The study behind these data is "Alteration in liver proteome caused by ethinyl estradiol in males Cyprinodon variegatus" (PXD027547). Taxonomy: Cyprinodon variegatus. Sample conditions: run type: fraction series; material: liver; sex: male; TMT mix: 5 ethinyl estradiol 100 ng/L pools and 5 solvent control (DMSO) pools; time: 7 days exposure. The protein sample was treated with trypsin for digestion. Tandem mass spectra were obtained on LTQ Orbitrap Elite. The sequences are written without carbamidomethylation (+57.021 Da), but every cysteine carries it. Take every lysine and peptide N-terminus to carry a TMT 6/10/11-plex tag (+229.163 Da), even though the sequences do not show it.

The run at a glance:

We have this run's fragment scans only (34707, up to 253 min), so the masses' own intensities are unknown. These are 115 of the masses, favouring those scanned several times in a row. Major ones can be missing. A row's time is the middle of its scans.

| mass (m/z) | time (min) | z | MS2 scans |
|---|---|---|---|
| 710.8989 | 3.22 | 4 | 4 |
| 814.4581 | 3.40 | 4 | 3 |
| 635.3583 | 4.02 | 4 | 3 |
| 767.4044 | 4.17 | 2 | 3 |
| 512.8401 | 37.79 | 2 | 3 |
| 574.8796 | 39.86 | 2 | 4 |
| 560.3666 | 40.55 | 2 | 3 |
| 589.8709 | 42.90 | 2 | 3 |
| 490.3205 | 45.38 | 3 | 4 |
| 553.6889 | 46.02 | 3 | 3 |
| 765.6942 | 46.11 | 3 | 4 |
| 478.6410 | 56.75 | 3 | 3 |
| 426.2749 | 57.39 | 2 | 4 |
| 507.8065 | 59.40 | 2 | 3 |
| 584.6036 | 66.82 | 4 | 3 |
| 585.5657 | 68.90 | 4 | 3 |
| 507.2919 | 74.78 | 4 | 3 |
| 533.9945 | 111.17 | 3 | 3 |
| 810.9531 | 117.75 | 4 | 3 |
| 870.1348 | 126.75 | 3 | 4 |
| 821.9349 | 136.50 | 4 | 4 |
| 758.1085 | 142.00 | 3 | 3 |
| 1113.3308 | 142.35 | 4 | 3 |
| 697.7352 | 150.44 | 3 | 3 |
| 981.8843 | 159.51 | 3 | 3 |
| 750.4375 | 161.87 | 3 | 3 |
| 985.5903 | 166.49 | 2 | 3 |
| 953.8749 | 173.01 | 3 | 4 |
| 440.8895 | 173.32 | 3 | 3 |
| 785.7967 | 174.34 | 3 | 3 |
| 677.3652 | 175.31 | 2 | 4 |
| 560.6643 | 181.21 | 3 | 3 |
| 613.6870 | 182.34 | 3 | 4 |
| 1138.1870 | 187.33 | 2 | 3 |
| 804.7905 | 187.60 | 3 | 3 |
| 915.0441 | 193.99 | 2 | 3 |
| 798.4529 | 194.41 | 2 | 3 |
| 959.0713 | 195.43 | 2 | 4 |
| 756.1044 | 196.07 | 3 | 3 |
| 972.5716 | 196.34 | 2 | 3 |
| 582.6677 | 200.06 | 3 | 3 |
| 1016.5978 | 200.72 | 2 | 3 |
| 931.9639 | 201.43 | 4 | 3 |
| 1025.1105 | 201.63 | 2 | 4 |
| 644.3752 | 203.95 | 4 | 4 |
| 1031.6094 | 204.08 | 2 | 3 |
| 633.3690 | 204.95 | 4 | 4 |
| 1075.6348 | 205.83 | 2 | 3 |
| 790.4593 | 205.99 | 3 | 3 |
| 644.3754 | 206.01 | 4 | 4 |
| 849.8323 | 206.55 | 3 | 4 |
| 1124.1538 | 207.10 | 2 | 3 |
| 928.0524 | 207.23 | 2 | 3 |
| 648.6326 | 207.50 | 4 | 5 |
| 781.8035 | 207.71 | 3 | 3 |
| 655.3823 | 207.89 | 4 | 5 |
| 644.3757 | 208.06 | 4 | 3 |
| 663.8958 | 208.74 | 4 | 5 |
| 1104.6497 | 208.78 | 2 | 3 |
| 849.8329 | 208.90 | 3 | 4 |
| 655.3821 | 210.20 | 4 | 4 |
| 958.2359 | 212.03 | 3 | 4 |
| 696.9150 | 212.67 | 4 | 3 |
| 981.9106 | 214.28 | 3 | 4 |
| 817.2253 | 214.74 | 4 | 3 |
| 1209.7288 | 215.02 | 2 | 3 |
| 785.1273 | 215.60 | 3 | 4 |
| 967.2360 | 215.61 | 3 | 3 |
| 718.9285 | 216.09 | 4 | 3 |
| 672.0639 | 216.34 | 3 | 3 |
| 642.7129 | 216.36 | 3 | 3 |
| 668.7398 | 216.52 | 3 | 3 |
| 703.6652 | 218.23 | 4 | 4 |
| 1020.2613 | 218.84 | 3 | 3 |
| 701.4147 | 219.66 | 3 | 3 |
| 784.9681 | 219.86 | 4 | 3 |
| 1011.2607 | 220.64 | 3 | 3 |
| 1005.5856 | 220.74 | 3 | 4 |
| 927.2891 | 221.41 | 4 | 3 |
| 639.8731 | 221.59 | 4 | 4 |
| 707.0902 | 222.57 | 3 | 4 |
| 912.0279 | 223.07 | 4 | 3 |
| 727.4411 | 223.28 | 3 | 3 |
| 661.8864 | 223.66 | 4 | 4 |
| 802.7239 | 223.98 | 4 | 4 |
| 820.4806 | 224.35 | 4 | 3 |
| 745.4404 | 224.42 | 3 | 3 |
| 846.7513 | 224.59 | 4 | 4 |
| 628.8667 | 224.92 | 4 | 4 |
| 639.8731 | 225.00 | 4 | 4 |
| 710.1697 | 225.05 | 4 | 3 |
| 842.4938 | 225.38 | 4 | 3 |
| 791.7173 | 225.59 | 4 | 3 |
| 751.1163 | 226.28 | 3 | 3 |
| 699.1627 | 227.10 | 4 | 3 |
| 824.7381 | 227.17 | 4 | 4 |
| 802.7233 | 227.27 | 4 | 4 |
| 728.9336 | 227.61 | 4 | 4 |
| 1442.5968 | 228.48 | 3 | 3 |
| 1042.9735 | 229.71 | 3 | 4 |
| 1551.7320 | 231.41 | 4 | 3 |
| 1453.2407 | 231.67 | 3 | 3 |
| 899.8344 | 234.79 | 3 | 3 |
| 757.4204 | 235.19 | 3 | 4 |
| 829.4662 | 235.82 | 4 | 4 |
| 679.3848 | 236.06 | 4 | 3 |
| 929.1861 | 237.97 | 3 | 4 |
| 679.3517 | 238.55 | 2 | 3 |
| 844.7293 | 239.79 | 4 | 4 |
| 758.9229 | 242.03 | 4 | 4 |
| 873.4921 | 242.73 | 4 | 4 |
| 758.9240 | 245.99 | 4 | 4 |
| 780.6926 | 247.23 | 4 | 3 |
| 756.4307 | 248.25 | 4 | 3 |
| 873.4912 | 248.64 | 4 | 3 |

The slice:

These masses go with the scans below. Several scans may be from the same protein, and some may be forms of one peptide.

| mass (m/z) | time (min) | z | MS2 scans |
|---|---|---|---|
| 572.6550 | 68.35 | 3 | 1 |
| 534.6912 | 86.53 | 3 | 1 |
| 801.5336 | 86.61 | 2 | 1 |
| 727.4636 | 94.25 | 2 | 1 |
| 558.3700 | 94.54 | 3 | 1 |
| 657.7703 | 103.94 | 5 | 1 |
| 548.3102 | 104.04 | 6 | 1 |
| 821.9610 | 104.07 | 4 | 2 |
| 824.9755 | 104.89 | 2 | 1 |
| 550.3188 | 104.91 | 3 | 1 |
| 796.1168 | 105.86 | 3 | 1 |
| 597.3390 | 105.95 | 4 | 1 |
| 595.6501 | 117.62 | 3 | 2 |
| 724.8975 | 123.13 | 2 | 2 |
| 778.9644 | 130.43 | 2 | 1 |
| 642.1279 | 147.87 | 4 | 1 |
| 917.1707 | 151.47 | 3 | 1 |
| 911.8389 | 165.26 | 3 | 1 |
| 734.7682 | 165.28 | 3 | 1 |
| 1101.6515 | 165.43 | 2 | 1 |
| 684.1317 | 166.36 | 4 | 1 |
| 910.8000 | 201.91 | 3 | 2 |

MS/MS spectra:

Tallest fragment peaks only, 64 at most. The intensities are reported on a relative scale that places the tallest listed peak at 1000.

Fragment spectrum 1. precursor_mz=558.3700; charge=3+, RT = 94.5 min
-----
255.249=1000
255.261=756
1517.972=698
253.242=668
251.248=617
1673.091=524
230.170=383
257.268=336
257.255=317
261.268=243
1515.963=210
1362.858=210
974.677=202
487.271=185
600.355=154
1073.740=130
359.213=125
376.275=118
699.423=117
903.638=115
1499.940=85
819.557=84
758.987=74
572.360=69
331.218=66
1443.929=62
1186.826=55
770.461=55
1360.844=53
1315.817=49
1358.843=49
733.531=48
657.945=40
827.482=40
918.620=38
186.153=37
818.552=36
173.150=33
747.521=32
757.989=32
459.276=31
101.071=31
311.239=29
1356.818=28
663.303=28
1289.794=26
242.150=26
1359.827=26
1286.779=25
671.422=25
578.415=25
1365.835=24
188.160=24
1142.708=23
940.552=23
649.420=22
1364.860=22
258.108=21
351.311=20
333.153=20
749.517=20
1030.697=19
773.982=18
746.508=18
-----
Best candidate: EQLVAGLKK [high, 99%]
Source protein: Aspartate aminotransferase (A0A3Q2FD41)
Peaks accounted for: 101.071 is immonium Q | 230.170 is tag ion | 331.218 is a1 | 359.213 is b1 | 376.275 is y1 | 459.276 is a2 | 487.271 is b2 | 572.360 is a3 | 600.355 is b3 | 649.420 is b8(2+) | 657.945 is y8(2+) | 699.423 is b4 | 733.531 is y2 | 770.461 is b5 | 827.482 is b6 | 903.638 is y4 | 974.677 is y5 | 1073.740 is y6 | 1186.826 is y7 | 1673.091 is prec

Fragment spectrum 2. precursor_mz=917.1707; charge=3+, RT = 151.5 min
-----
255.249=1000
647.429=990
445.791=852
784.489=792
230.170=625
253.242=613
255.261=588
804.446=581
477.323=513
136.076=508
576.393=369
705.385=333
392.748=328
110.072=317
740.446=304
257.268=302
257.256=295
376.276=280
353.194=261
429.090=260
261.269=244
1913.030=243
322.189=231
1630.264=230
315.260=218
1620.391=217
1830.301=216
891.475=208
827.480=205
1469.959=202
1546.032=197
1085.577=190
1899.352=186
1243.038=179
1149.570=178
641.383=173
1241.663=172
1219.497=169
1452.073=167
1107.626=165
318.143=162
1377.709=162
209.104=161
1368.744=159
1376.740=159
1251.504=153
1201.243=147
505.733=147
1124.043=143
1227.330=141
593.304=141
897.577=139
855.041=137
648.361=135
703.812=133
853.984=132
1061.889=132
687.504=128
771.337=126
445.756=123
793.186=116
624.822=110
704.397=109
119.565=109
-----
Best candidate: ISM[+15.9949]AGVSSGNVGYLAEAIHAVTK [high, 99%]
Source protein: Aspartate aminotransferase (A0A3Q2FD41)
Peaks accounted for: 110.072 is immonium H | 136.076 is immonium Y | 230.170 is tag ion | 315.260 is a1 | 322.189 is AIH internal | 376.276 is y1 | 392.748 is y5(2+) | 477.323 is y2 | 576.393 is y3 | 641.383 is y10(2+) | 647.429 is y4 | 648.361 is b4 | 705.385 is b5 | 740.446 is b6-64 | 784.489 is y5 | 804.446 is b6 | 827.480 is b7-64 | 891.475 is b7 | 897.577 is y6 | 1085.577 is b10-64 | 1149.570 is b10 | 1241.663 is b12-64

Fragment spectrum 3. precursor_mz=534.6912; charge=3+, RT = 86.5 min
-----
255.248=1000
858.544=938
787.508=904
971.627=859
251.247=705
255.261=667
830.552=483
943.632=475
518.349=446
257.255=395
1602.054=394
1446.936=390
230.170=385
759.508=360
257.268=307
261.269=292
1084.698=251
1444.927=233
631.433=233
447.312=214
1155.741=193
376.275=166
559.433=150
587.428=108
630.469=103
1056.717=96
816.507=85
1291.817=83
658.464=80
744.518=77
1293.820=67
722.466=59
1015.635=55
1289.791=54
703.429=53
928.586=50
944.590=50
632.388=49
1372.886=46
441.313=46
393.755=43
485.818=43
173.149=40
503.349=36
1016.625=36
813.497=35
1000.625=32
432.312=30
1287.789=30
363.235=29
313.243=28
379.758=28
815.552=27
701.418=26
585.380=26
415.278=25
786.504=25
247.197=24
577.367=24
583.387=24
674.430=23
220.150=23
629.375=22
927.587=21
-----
Best candidate: KAEALIAAK [high, 99%]
Source protein: Aspartate aminotransferase (A0A3Q2FD41)
Peaks accounted for: 230.170 is tag ion | 376.275 is y1 | 447.312 is y2 | 518.349 is y3 | 559.433 is a1 | 587.428 is b1 | 630.469 is a2 | 631.433 is y4 | 658.464 is b2 | 744.518 is y5 | 759.508 is a3 | 787.508 is b3 | 815.552 is y6 | 830.552 is a4 | 858.544 is b4 | 943.632 is a5 | 944.590 is y7 | 971.627 is b5 | 1015.635 is y8 | 1155.741 is b7 | 1602.054 is prec

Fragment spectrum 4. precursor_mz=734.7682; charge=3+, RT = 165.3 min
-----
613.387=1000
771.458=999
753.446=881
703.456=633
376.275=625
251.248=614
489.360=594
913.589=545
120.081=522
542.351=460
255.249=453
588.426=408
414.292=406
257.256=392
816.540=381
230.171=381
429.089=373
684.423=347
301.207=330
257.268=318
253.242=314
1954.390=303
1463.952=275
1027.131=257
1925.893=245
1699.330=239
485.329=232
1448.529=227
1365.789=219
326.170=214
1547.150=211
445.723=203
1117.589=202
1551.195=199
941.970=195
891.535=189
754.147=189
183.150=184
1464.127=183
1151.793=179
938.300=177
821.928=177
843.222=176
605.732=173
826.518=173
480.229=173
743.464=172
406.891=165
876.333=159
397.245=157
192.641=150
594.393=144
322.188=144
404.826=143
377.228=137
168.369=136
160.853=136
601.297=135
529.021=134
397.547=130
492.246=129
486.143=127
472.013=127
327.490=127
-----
Best candidate: AIAGAASVFGNTPLDVIK [high, 99%]
Source protein: Solute carrier family 25 member 1 (A0A3Q2DTK1)
Peaks accounted for: 120.081 is immonium F | 230.171 is tag ion | 301.207 is b1 | 326.170 is PLD internal | 376.275 is y1 | 414.292 is b2 | 485.329 is b3 | 489.360 is y2 | 542.351 is b4 | 588.426 is y3 | 613.387 is b5 | 684.423 is b6 | 703.456 is y4 | 743.464 is a7 | 753.446 is b7-18 | 771.458 is b7 | 816.540 is y5 | 913.589 is y6

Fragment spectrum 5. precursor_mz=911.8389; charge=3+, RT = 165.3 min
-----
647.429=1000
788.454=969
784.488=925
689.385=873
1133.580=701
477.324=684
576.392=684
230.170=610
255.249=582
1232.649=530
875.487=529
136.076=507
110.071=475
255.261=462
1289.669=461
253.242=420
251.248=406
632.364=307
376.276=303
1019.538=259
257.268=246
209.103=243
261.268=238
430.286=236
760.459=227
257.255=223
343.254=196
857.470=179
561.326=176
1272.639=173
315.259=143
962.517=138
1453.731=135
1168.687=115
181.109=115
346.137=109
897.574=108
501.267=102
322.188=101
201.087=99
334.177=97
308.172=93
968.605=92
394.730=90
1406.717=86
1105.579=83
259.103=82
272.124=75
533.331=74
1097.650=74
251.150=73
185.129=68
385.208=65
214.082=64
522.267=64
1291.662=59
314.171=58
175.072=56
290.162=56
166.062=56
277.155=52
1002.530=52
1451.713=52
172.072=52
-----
Relative to scan 2, the neutral mass is about 16.00 Da lighter. Shared peaks include that scan's y1, y2, y3, y4, y5 and y6. Shifted by that mass: that scan's b4 to 632.364, b5 to 689.385, b6 to 788.454, b7 to 875.487, b10 to 1133.580.
Best candidate: ISMAGVSSGNVGYLAEAIHAVTK [high, 99%]
Source protein: Aspartate aminotransferase (A0A3Q2FD41)
Peaks accounted for: 110.071 is immonium H | 136.076 is immonium Y | 172.072 is GN internal | 175.072 is SS internal | 181.109 is HA-28 internal | 185.129 is LA internal | 201.087 is AE internal | 209.103 is HA internal | 230.170 is tag ion | 251.150 is IH internal | 259.103 is SGN internal | 272.124 is AEA internal | 277.155 is YL internal | 308.172 is HAV internal | 314.171 is LAE internal | 315.259 is a1 | 322.188 is AIH internal | 334.177 is GYL internal | 343.254 is b1 | 346.137 is SSGN internal | 376.276 is y1 | 385.208 is LAEA internal | 430.286 is b2 | 477.324 is y2 | 533.331 is a3 | 561.326 is b3 | 576.392 is y3 | 632.364 is b4 | 647.429 is y4 | 689.385 is b5 | 760.459 is a6 | 784.488 is y5 | 788.454 is b6 | 857.470 is b7-18 | 875.487 is b7 | 897.574 is y6 | 962.517 is b8 | 968.605 is y7 | 1019.538 is b9 | 1097.650 is y8 | 1133.580 is b10 | 1168.687 is y9 | 1232.649 is b11 | 1272.639 is b12-17 | 1289.669 is b12

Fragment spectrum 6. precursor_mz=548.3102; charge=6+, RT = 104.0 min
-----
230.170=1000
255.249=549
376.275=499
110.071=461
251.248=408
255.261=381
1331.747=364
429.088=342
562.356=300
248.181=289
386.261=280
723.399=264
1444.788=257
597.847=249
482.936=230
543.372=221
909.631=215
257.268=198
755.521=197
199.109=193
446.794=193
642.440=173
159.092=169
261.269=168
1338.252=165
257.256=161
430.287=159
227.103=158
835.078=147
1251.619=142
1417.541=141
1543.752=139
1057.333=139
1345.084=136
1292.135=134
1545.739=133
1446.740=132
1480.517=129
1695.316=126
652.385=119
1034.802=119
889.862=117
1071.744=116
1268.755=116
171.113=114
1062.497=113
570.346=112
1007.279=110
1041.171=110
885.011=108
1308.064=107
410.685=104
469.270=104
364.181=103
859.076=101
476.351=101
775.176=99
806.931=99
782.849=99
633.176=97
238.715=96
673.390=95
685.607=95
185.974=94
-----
Best candidate: SIIVLHACAHNPTGVDPKPEQWK [fairly high, 90%]
Source protein: Aspartate aminotransferase (A0A3Q2FD41)
Peaks accounted for: 110.071 is immonium H | 159.092 is immonium W | 230.170 is tag ion | 376.275 is y1 | 430.287 is b2 | 446.794 is b6(2+) | 543.372 is b3 | 562.356 is y2 | 570.346 is DPK internal | 597.847 is b9(2+) | 642.440 is b4 | 673.390 is y3-17 | 723.399 is b11(2+) | 755.521 is b5 | 1331.747 is b10

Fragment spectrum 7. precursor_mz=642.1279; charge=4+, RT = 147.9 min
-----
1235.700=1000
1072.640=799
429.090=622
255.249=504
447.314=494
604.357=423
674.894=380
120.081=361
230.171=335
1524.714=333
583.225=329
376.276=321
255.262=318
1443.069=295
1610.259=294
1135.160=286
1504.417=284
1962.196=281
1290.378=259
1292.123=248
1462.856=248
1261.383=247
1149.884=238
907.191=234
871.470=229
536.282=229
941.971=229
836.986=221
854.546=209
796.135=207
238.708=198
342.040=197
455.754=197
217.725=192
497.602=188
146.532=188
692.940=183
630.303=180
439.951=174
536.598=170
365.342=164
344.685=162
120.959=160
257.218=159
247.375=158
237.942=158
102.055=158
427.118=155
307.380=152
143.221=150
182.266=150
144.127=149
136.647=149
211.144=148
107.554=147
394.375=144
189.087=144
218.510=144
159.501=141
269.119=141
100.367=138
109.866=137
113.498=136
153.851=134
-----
Best candidate: QLDKEYLPIGGLGEFAK [fairly high, 90%]
Source protein: Aspartate aminotransferase (A0A3Q2FD41)
Peaks accounted for: 102.055 is immonium E | 120.081 is immonium F | 230.171 is tag ion | 376.276 is y1 | 447.314 is y2 | 674.894 is b7(2+) | 836.986 is b11(2+) | 1072.640 is b5 | 1235.700 is b6

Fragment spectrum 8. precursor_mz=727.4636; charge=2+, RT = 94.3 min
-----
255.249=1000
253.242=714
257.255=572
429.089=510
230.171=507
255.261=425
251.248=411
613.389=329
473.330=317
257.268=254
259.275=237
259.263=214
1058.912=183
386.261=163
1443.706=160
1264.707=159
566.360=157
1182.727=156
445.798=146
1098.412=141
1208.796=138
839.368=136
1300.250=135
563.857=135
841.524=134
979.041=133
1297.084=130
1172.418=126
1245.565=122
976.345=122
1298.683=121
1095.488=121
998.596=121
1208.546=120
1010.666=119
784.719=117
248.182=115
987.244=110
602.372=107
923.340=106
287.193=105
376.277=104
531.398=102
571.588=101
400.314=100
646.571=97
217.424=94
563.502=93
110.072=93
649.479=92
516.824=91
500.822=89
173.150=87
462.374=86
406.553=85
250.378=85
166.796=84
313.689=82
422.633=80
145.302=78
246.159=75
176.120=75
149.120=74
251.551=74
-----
Best candidate: GVINPVTAPK [low, 55%]
Source protein: Kinesin family member 21A (A0A3Q2C761), if the peptide is right
Peaks accounted for: 230.171 is tag ion | 287.193 is b1 | 376.277 is y1 | 386.261 is b2 | 473.330 is y2 | 613.389 is b4

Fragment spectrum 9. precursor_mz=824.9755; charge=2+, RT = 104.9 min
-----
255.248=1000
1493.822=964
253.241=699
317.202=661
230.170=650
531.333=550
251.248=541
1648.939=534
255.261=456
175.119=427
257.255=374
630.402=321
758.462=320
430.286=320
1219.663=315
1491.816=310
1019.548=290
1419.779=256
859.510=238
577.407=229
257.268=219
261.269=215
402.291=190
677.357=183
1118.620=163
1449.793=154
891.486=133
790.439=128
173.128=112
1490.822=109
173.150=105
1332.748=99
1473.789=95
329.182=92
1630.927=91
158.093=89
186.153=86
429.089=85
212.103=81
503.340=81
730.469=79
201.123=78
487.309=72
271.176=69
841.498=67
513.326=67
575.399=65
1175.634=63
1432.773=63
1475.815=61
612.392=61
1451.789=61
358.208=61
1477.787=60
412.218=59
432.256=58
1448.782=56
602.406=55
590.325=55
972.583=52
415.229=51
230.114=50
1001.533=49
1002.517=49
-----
Best candidate: SITVQTISGTGSLR [high, 99%]
Source protein: Aspartate aminotransferase (A0A3Q2FD41)
Peaks accounted for: 158.093 is y1-17 | 175.119 is y1 | 230.170 is tag ion | 271.176 is y2-17 | 317.202 is b1 | 329.182 is TVQ internal | 358.208 is y3-17 | 402.291 is a2 | 415.229 is y4-17 | 430.286 is b2 | 432.256 is y4 | 503.340 is a3 | 513.326 is b3-18 | 531.333 is b3 | 590.325 is y6 | 602.406 is a4 | 612.392 is b4-18 | 630.402 is b4 | 677.357 is y7 | 730.469 is a5 | 758.462 is b5 | 790.439 is y8 | 841.498 is b6-18 | 859.510 is b6 | 891.486 is y9 | 1001.533 is y10-18 | 1002.517 is y10-17 | 1019.548 is y10 | 1118.620 is y11 | 1219.663 is y12 | 1332.748 is y13 | 1648.939 is prec

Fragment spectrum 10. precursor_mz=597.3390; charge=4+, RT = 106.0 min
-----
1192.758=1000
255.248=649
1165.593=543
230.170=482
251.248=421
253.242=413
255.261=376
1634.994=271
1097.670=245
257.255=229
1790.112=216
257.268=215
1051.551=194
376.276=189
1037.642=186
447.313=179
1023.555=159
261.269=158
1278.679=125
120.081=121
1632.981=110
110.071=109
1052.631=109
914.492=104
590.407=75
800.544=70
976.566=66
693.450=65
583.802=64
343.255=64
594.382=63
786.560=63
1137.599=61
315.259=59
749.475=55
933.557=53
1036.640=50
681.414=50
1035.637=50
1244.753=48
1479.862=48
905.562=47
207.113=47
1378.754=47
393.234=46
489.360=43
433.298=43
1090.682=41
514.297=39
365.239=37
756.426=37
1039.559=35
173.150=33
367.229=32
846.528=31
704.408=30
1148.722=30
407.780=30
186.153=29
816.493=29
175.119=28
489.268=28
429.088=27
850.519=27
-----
Best candidate: HFIETGHNIVLSQSFAK [high, 99%]
Source protein: Aspartate aminotransferase (A0A3Q2FD41)
Peaks accounted for: 110.071 is immonium H | 120.081 is immonium F | 230.170 is tag ion | 367.229 is b1 | 376.276 is y1 | 447.313 is y2 | 514.297 is b2 | 594.382 is y3 | 681.414 is y4 | 756.426 is b4 | 914.492 is b6 | 1023.555 is a7 | 1051.551 is b7 | 1137.599 is a8 | 1165.593 is b8 | 1278.679 is b9

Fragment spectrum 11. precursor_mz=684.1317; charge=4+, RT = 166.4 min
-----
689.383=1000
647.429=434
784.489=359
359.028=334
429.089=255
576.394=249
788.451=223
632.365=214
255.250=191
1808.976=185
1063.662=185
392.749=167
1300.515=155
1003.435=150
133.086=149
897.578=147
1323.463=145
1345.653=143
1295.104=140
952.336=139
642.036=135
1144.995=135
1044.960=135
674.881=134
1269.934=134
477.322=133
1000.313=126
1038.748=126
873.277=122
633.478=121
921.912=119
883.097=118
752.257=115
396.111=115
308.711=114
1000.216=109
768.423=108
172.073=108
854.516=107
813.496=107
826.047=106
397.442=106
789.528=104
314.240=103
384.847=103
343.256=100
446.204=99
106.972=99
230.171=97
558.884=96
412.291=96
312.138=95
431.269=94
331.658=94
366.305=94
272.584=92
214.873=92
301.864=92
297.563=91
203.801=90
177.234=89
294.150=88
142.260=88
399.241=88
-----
Same neutral mass as scan 5, at another charge. The peaks in common include that scan's b4, b5, b6, y2, y3, y4, y5 and y6.
Best candidate: ISMAGVSSGNVGYLAEAIHAVTK [fairly high, 90%]
Source protein: Aspartate aminotransferase (A0A3Q2FD41)
Peaks accounted for: 230.171 is tag ion | 343.256 is b1 | 392.749 is y5(2+) | 477.322 is y2 | 576.394 is y3 | 632.365 is b4 | 647.429 is y4 | 689.383 is b5 | 784.489 is y5 | 788.451 is b6 | 897.578 is y6

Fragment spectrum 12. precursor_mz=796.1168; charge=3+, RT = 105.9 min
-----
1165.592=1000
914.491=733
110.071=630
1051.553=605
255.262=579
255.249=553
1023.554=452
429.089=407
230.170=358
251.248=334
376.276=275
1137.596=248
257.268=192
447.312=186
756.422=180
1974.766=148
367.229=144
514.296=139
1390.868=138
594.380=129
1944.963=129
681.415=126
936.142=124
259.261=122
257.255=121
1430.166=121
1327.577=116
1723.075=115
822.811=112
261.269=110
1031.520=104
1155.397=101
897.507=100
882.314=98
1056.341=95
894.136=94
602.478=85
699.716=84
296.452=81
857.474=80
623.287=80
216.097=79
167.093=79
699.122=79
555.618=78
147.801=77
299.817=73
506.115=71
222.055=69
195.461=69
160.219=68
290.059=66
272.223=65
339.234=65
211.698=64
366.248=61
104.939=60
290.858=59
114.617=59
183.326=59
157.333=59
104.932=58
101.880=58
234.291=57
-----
Same neutral mass as scan 10, in a different charge state and at about the same time. The peaks in common include scan 10's b4, b6, b7, b8, y1, y2, y3 and y4.
Best candidate: HFIETGHNIVLSQSFAK [high, 99%]
Source protein: Aspartate aminotransferase (A0A3Q2FD41)
Peaks accounted for: 110.071 is immonium H | 230.170 is tag ion | 339.234 is a1 | 367.229 is b1 | 376.276 is y1 | 447.312 is y2 | 514.296 is b2 | 594.380 is y3 | 681.415 is y4 | 756.422 is b4 | 857.474 is b5 | 914.491 is b6 | 1023.554 is a7 | 1051.553 is b7 | 1137.596 is a8 | 1165.592 is b8

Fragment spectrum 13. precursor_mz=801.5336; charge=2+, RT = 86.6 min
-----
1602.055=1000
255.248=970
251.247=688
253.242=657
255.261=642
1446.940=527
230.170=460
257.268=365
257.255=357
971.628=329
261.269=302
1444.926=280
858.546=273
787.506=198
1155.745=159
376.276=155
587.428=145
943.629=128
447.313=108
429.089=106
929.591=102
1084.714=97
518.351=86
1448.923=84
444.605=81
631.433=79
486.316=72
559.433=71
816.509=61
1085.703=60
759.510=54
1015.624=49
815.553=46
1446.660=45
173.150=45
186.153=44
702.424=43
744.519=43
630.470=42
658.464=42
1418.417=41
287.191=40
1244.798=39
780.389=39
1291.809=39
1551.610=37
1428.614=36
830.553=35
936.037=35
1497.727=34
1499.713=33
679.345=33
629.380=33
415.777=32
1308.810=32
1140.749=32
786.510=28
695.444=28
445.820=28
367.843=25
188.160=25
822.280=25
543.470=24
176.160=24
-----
Same neutral mass as scan 3, in a different charge state and at about the same time. The peaks in common include scan 3's b7, y1, y2, y3, y4, y5, y6 and y8.
Best candidate: KAEALIAAK [high, 99%]
Source protein: Aspartate aminotransferase (A0A3Q2FD41)
Peaks accounted for: 230.170 is tag ion | 376.276 is y1 | 447.313 is y2 | 486.316 is b5(2+) | 518.351 is y3 | 559.433 is a1 | 587.428 is b1 | 630.470 is a2 | 631.433 is y4 | 658.464 is b2 | 744.519 is y5 | 759.510 is a3 | 787.506 is b3 | 815.553 is y6 | 830.553 is a4 | 858.546 is b4 | 943.629 is a5 | 971.628 is b5 | 1015.624 is y8 | 1084.714 is b6 | 1155.745 is b7 | 1602.055 is prec

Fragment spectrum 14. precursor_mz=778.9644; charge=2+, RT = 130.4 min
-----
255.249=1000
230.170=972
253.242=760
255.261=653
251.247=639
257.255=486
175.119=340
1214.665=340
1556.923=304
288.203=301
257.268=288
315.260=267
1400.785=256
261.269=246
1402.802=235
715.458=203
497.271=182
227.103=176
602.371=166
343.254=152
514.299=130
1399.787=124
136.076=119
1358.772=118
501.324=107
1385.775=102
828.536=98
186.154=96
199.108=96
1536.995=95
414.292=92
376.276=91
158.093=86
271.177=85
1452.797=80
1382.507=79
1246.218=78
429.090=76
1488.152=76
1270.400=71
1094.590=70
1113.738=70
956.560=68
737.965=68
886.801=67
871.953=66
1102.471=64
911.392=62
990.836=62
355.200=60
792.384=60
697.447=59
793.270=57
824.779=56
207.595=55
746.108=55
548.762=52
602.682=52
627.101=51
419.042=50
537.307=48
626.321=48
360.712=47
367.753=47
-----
Best candidate: IASTILNTPELR [high, 99%]
Source protein: Aspartate aminotransferase (A0A3Q2FD41)
Peaks accounted for: 158.093 is y1-17 | 175.119 is y1 | 230.170 is tag ion | 271.177 is y2-17 | 288.203 is y2 | 315.260 is a1 | 343.254 is b1 | 414.292 is b2 | 497.271 is y4-17 | 501.324 is b3 | 514.299 is y4 | 602.371 is b4 | 697.447 is b5-18 | 715.458 is b5 | 828.536 is b6 | 1214.665 is y11 | 1556.923 is prec

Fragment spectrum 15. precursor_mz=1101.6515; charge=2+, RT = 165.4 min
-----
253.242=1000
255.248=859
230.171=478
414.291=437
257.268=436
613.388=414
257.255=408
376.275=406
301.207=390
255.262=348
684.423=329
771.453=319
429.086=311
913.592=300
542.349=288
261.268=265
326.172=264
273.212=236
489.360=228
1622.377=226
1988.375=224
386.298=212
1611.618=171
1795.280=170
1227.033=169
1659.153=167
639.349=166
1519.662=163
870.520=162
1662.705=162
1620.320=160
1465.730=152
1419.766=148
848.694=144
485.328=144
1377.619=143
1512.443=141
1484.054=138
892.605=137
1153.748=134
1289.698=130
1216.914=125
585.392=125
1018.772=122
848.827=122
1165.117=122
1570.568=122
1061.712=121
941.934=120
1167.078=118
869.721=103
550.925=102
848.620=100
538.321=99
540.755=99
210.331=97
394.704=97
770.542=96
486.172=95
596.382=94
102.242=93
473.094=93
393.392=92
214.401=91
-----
The same neutral mass as scan 4, in a different charge state and at about the same time. The peaks in common include scan 4's b3, b4, b5, b6, b7, y1, y2 and y6.
Best candidate: AIAGAASVFGNTPLDVIK [high, 99%]
Source protein: Solute carrier family 25 member 1 (A0A3Q2DTK1)
Peaks accounted for: 230.171 is tag ion | 273.212 is a1 | 301.207 is b1 | 326.172 is PLD internal | 376.275 is y1 | 386.298 is a2 | 414.291 is b2 | 485.328 is b3 | 489.360 is y2 | 538.321 is PLDVI internal | 542.349 is b4 | 585.392 is a5 | 613.388 is b5 | 684.423 is b6 | 771.453 is b7 | 870.520 is b8 | 913.592 is y6 | 1289.698 is b12

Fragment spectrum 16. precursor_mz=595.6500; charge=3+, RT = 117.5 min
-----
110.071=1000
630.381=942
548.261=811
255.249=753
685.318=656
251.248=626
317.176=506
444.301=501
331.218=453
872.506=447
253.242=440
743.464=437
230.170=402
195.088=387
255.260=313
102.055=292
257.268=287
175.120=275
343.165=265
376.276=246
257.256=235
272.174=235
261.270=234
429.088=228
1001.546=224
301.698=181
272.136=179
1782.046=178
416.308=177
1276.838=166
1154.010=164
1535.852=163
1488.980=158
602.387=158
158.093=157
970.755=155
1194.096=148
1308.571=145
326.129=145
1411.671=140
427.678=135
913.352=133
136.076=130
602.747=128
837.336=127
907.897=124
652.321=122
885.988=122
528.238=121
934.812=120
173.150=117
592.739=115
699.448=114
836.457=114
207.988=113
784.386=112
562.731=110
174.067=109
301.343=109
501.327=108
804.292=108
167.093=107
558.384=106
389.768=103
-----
Best candidate: TLWLEEVHGMANR [high, 99%]
Source protein: Aspartate aminotransferase (A0A3Q2FD41)
Peaks accounted for: 102.055 is immonium E | 110.071 is immonium H | 158.093 is y1-17 | 167.093 is HG-28 internal | 175.120 is y1 | 195.088 is HG internal | 230.170 is tag ion | 272.136 is y2-17 | 326.129 is HGM internal | 331.218 is b1 | 343.165 is y6(2+) | 416.308 is a2 | 444.301 is b2 | 548.261 is y5 | 602.387 is a3 | 630.381 is b3 | 685.318 is y6 | 743.464 is b4 | 784.386 is y7 | 872.506 is b5 | 1001.546 is b6

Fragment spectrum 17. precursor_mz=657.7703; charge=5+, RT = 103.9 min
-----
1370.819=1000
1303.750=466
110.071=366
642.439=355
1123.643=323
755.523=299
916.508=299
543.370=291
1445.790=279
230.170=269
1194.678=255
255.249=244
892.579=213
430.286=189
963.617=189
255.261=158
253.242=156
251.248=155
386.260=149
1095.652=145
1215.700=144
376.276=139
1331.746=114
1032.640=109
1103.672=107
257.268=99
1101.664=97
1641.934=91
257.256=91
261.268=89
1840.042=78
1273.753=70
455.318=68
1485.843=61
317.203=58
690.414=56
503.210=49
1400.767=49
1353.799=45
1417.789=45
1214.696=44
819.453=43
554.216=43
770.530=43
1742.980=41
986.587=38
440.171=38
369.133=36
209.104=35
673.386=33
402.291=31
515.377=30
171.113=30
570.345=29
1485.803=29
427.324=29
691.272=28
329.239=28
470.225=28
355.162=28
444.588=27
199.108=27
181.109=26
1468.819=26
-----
Same neutral mass as scan 6, at another charge and at about the same time. The peaks in common include scan 6's b2, b3, b4, b5, b10 and y1.
Best candidate: SIIVLHACAHNPTGVDPKPEQWK [high, 99%]
Source protein: Aspartate aminotransferase (A0A3Q2FD41)
Peaks accounted for: 110.071 is immonium H | 171.113 is PT-28 internal | 181.109 is HA-28 internal | 199.108 is PT internal | 209.104 is HA internal | 230.170 is tag ion | 317.203 is b1 | 355.162 is PEQ internal | 369.133 is HAC internal | 376.276 is y1 | 402.291 is a2 | 427.324 is PK-28 internal | 430.286 is b2 | 440.171 is HACA internal | 444.588 is b10(3+) | 455.318 is PK internal | 470.225 is PTGVD internal | 515.377 is a3 | 543.370 is b3 | 570.345 is DPK internal | 642.439 is b4 | 673.386 is y3-17 | 690.414 is y3 | 755.523 is b5 | 819.453 is y4 | 892.579 is b6 | 916.508 is y5 | 963.617 is b7 | 1095.652 is a8 | 1123.643 is b8 | 1194.678 is b9 | 1303.750 is a10 | 1331.746 is b10 | 1353.799 is y7-17 | 1370.819 is y7 | 1417.789 is a11 | 1445.790 is b11 | 1468.819 is y8-17 | 1485.843 is y8 | 1641.934 is y10 | 1742.980 is y11 | 1840.042 is y12

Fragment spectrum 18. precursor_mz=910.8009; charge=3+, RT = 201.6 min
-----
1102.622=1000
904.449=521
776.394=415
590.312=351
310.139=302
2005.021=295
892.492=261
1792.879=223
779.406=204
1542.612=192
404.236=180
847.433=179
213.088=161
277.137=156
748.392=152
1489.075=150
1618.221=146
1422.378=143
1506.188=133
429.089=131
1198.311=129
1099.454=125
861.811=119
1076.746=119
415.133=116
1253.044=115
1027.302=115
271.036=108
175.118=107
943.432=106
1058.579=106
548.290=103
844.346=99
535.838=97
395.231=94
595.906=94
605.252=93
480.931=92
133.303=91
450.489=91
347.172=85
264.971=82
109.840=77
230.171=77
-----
Best candidate: SSWWAGVQMGPPDPILGVTEAFR [fairly high, 90%]
Source protein: Aspartate aminotransferase (A0A3Q2FD41)
Peaks accounted for: 175.118 is y1 | 213.088 is PD internal | 230.171 is tag ion | 310.139 is PPD internal | 404.236 is b2 | 590.312 is b3 | 776.394 is b4 | 779.406 is y7 | 847.433 is b5 | 892.492 is y8 | 904.449 is b6 | 1102.622 is y10

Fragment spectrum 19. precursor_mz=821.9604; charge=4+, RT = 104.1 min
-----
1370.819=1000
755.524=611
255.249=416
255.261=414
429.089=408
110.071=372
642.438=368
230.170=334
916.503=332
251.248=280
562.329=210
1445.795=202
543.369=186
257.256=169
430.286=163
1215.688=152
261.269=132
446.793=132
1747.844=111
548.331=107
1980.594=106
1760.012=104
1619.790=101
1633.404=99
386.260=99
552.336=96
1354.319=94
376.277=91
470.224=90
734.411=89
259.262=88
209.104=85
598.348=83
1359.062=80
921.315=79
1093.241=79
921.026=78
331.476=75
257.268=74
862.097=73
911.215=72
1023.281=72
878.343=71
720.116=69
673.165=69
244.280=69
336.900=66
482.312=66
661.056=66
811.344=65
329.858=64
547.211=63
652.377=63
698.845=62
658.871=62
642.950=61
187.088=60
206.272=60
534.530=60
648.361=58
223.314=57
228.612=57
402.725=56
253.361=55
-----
Same neutral mass as scan 17, at another charge and at about the same time. The peaks in common include scan 17's b2, b3, b4, b5, b11, y1, y5 and y7.
Best candidate: SIIVLHACAHNPTGVDPKPEQWK [high, 99%]
Source protein: Aspartate aminotransferase (A0A3Q2FD41)
Peaks accounted for: 110.071 is immonium H | 209.104 is HA internal | 230.170 is tag ion | 376.277 is y1 | 430.286 is b2 | 446.793 is b6(2+) | 470.224 is PTGVD internal | 482.312 is b7(2+) | 543.369 is b3 | 562.329 is b8(2+) | 642.438 is b4 | 755.524 is b5 | 916.503 is y5 | 1370.819 is y7 | 1445.795 is b11

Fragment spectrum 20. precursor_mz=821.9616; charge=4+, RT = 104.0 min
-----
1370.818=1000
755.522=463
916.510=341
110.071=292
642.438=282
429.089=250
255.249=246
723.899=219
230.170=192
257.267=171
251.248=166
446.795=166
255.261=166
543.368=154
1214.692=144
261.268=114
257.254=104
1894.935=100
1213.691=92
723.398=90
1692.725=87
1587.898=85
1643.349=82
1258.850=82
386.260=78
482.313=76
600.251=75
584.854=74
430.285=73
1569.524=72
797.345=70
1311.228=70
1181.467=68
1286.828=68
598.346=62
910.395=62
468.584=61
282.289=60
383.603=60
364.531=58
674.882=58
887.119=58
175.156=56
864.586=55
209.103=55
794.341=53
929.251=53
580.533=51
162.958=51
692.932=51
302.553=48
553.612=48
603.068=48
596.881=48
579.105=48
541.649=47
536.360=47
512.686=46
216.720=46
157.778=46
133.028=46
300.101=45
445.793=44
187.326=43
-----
The same neutral mass as scan 6, in a different charge state and at about the same time. Shared peaks include scan 6's b2, b3, b4, b5, b6(2+) and b11(2+).
Best candidate: SIIVLHACAHNPTGVDPKPEQWK [fairly high, 90%]
Source protein: Aspartate aminotransferase (A0A3Q2FD41)
Peaks accounted for: 110.071 is immonium H | 230.170 is tag ion | 430.285 is b2 | 446.795 is b6(2+) | 482.313 is b7(2+) | 543.368 is b3 | 642.438 is b4 | 723.398 is b11(2+) | 755.522 is b5 | 916.510 is y5 | 1370.818 is y7

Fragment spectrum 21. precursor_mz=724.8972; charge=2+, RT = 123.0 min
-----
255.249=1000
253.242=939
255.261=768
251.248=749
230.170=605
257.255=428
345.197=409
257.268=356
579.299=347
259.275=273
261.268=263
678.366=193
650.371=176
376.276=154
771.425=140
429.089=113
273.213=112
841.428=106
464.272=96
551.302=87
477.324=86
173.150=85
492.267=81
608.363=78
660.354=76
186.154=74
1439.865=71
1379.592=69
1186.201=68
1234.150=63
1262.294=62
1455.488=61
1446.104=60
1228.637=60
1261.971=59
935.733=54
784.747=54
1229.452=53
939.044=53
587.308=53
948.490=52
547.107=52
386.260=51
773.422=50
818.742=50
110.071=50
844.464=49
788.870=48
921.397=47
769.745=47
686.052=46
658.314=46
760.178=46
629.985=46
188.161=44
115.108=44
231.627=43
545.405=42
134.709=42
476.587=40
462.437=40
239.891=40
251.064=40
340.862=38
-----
Best candidate: DFSVYMTK [high, 99%]
Source protein: Aspartate aminotransferase (A0A3Q2FD41)
Peaks accounted for: 230.170 is tag ion | 345.197 is b1 | 376.276 is y1 | 464.272 is a2 | 477.324 is y2 | 492.267 is b2 | 551.302 is a3 | 579.299 is b3 | 608.363 is y3 | 650.371 is a4 | 660.354 is b4-18 | 678.366 is b4 | 771.425 is y4 | 841.428 is b5

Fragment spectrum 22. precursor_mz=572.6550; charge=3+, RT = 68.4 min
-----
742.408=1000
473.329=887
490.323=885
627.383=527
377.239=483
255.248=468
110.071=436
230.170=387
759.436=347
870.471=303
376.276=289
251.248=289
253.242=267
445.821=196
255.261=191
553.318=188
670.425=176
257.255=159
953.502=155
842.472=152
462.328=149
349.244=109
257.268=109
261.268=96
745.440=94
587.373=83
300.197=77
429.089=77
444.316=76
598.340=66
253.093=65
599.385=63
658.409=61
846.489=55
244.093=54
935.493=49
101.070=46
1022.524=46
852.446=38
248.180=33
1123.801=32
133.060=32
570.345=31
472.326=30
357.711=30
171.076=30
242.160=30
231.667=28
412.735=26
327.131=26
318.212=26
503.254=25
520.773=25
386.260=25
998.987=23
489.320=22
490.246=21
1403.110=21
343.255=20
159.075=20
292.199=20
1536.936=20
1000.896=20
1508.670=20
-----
Best candidate: FIHDQTSANPK [high, 99%]
Source protein: Solute carrier family 25 member 1 (A0A3Q2DTK1)
Peaks accounted for: 101.070 is immonium Q | 110.071 is immonium H | 159.075 is SA internal | 230.170 is tag ion | 244.093 is DQ internal | 253.093 is HD internal | 349.244 is a1 | 376.276 is y1 | 377.239 is b1 | 462.328 is a2 | 473.329 is y2 | 490.323 is b2 | 520.773 is b7-18(2+) | 570.345 is y3-17 | 587.373 is y3 | 599.385 is a3 | 627.383 is b3 | 658.409 is y4 | 742.408 is b4 | 745.440 is y5 | 842.472 is a5 | 846.489 is y6 | 870.471 is b5 | 953.502 is b6-18

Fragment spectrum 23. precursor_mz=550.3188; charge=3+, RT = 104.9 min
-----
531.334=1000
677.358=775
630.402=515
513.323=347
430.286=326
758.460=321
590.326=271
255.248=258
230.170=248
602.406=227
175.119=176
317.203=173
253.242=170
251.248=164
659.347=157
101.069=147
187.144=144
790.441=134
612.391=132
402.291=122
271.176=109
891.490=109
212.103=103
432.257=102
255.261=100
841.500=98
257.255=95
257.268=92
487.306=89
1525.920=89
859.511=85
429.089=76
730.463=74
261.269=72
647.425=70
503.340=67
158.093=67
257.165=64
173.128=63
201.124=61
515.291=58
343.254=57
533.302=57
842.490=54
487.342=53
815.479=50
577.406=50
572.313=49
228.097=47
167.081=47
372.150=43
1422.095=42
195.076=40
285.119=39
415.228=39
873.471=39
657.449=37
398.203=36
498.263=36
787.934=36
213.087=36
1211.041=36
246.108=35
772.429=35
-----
The same neutral mass as scan 9, at another charge and at about the same time. Recurring here: that scan's b5, b6, y1, y4, y6, y7, y8 and y9.
Best candidate: SITVQTISGTGSLR [high, 99%]
Source protein: Aspartate aminotransferase (A0A3Q2FD41)
Peaks accounted for: 158.093 is y1-17 | 173.128 is TV-28 internal | 175.119 is y1 | 201.124 is TV internal | 228.097 is SGT-18 internal | 230.170 is tag ion | 246.108 is SGT internal | 271.176 is y2-17 | 317.203 is b1 | 402.291 is a2 | 415.228 is y4-17 | 430.286 is b2 | 432.257 is y4 | 503.340 is a3 | 513.323 is b3-18 | 515.291 is y5-18 | 531.334 is b3 | 533.302 is y5 | 572.313 is y6-18 | 590.326 is y6 | 602.406 is a4 | 612.391 is b4-18 | 630.402 is b4 | 659.347 is y7-18 | 677.358 is y7 | 730.463 is a5 | 758.460 is b5 | 772.429 is y8-18 | 790.441 is y8 | 841.500 is b6-18 | 842.490 is b6-17 | 859.511 is b6 | 873.471 is y9-18 | 891.490 is y9

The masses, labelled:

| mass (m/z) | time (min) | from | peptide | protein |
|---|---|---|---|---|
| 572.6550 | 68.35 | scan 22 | FIHDQTSANPK | Solute carrier family 25 member 1 (A0A3Q2DTK1) |
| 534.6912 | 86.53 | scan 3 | KAEALIAAK | Aspartate aminotransferase (A0A3Q2FD41) |
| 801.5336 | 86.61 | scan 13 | KAEALIAAK | Aspartate aminotransferase (A0A3Q2FD41) |
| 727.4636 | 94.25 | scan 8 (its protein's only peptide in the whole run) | GVINPVTAPK (uncertain) | Kinesin family member 21A (A0A3Q2C761), if the peptide is right (rests on one peptide) |
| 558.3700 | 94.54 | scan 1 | EQLVAGLKK | Aspartate aminotransferase (A0A3Q2FD41) |
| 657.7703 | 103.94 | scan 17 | SIIVLHACAHNPTGVDPKPEQWK | Aspartate aminotransferase (A0A3Q2FD41) |
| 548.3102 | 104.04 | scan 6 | SIIVLHACAHNPTGVDPKPEQWK | Aspartate aminotransferase (A0A3Q2FD41) |
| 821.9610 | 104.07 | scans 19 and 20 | SIIVLHACAHNPTGVDPKPEQWK | Aspartate aminotransferase (A0A3Q2FD41) |
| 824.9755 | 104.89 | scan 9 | SITVQTISGTGSLR | Aspartate aminotransferase (A0A3Q2FD41) |
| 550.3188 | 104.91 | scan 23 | SITVQTISGTGSLR | Aspartate aminotransferase (A0A3Q2FD41) |
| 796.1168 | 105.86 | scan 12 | HFIETGHNIVLSQSFAK | Aspartate aminotransferase (A0A3Q2FD41) |
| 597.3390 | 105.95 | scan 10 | HFIETGHNIVLSQSFAK | Aspartate aminotransferase (A0A3Q2FD41) |
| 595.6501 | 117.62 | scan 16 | TLWLEEVHGMANR | Aspartate aminotransferase (A0A3Q2FD41) |
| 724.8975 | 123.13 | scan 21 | DFSVYMTK | Aspartate aminotransferase (A0A3Q2FD41) |
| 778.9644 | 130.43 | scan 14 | IASTILNTPELR | Aspartate aminotransferase (A0A3Q2FD41) |
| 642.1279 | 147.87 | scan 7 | QLDKEYLPIGGLGEFAK | Aspartate aminotransferase (A0A3Q2FD41) |
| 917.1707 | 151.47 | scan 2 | ISM[+15.9949]AGVSSGNVGYLAEAIHAVTK | Aspartate aminotransferase (A0A3Q2FD41) |
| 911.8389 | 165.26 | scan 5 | ISMAGVSSGNVGYLAEAIHAVTK | Aspartate aminotransferase (A0A3Q2FD41) |
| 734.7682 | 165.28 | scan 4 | AIAGAASVFGNTPLDVIK | Solute carrier family 25 member 1 (A0A3Q2DTK1) |
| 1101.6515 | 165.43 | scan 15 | AIAGAASVFGNTPLDVIK | Solute carrier family 25 member 1 (A0A3Q2DTK1) |
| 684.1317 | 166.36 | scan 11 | ISMAGVSSGNVGYLAEAIHAVTK | Aspartate aminotransferase (A0A3Q2FD41) |
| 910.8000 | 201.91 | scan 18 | SSWWAGVQMGPPDPILGVTEAFR | Aspartate aminotransferase (A0A3Q2FD41) |

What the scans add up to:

- Scans 1, 2, 3, 5, 6, 7, 9, 10, 11, 12, 13, 14, 16, 17, 18, 19, 20, 21 and 23: 11 peptides of Aspartate aminotransferase (A0A3Q2FD41). These scans cover residues 28-50, 80-105, 124-137, 203-225, 261-277, 324-348, 354-362, 395-402 and 406-428 of its 428 residues.
- Scans 4, 15 and 22: 2 peptides of Solute carrier family 25 member 1 (A0A3Q2DTK1). These scans cover residues 156-166 and 234-251 of its 317 residues.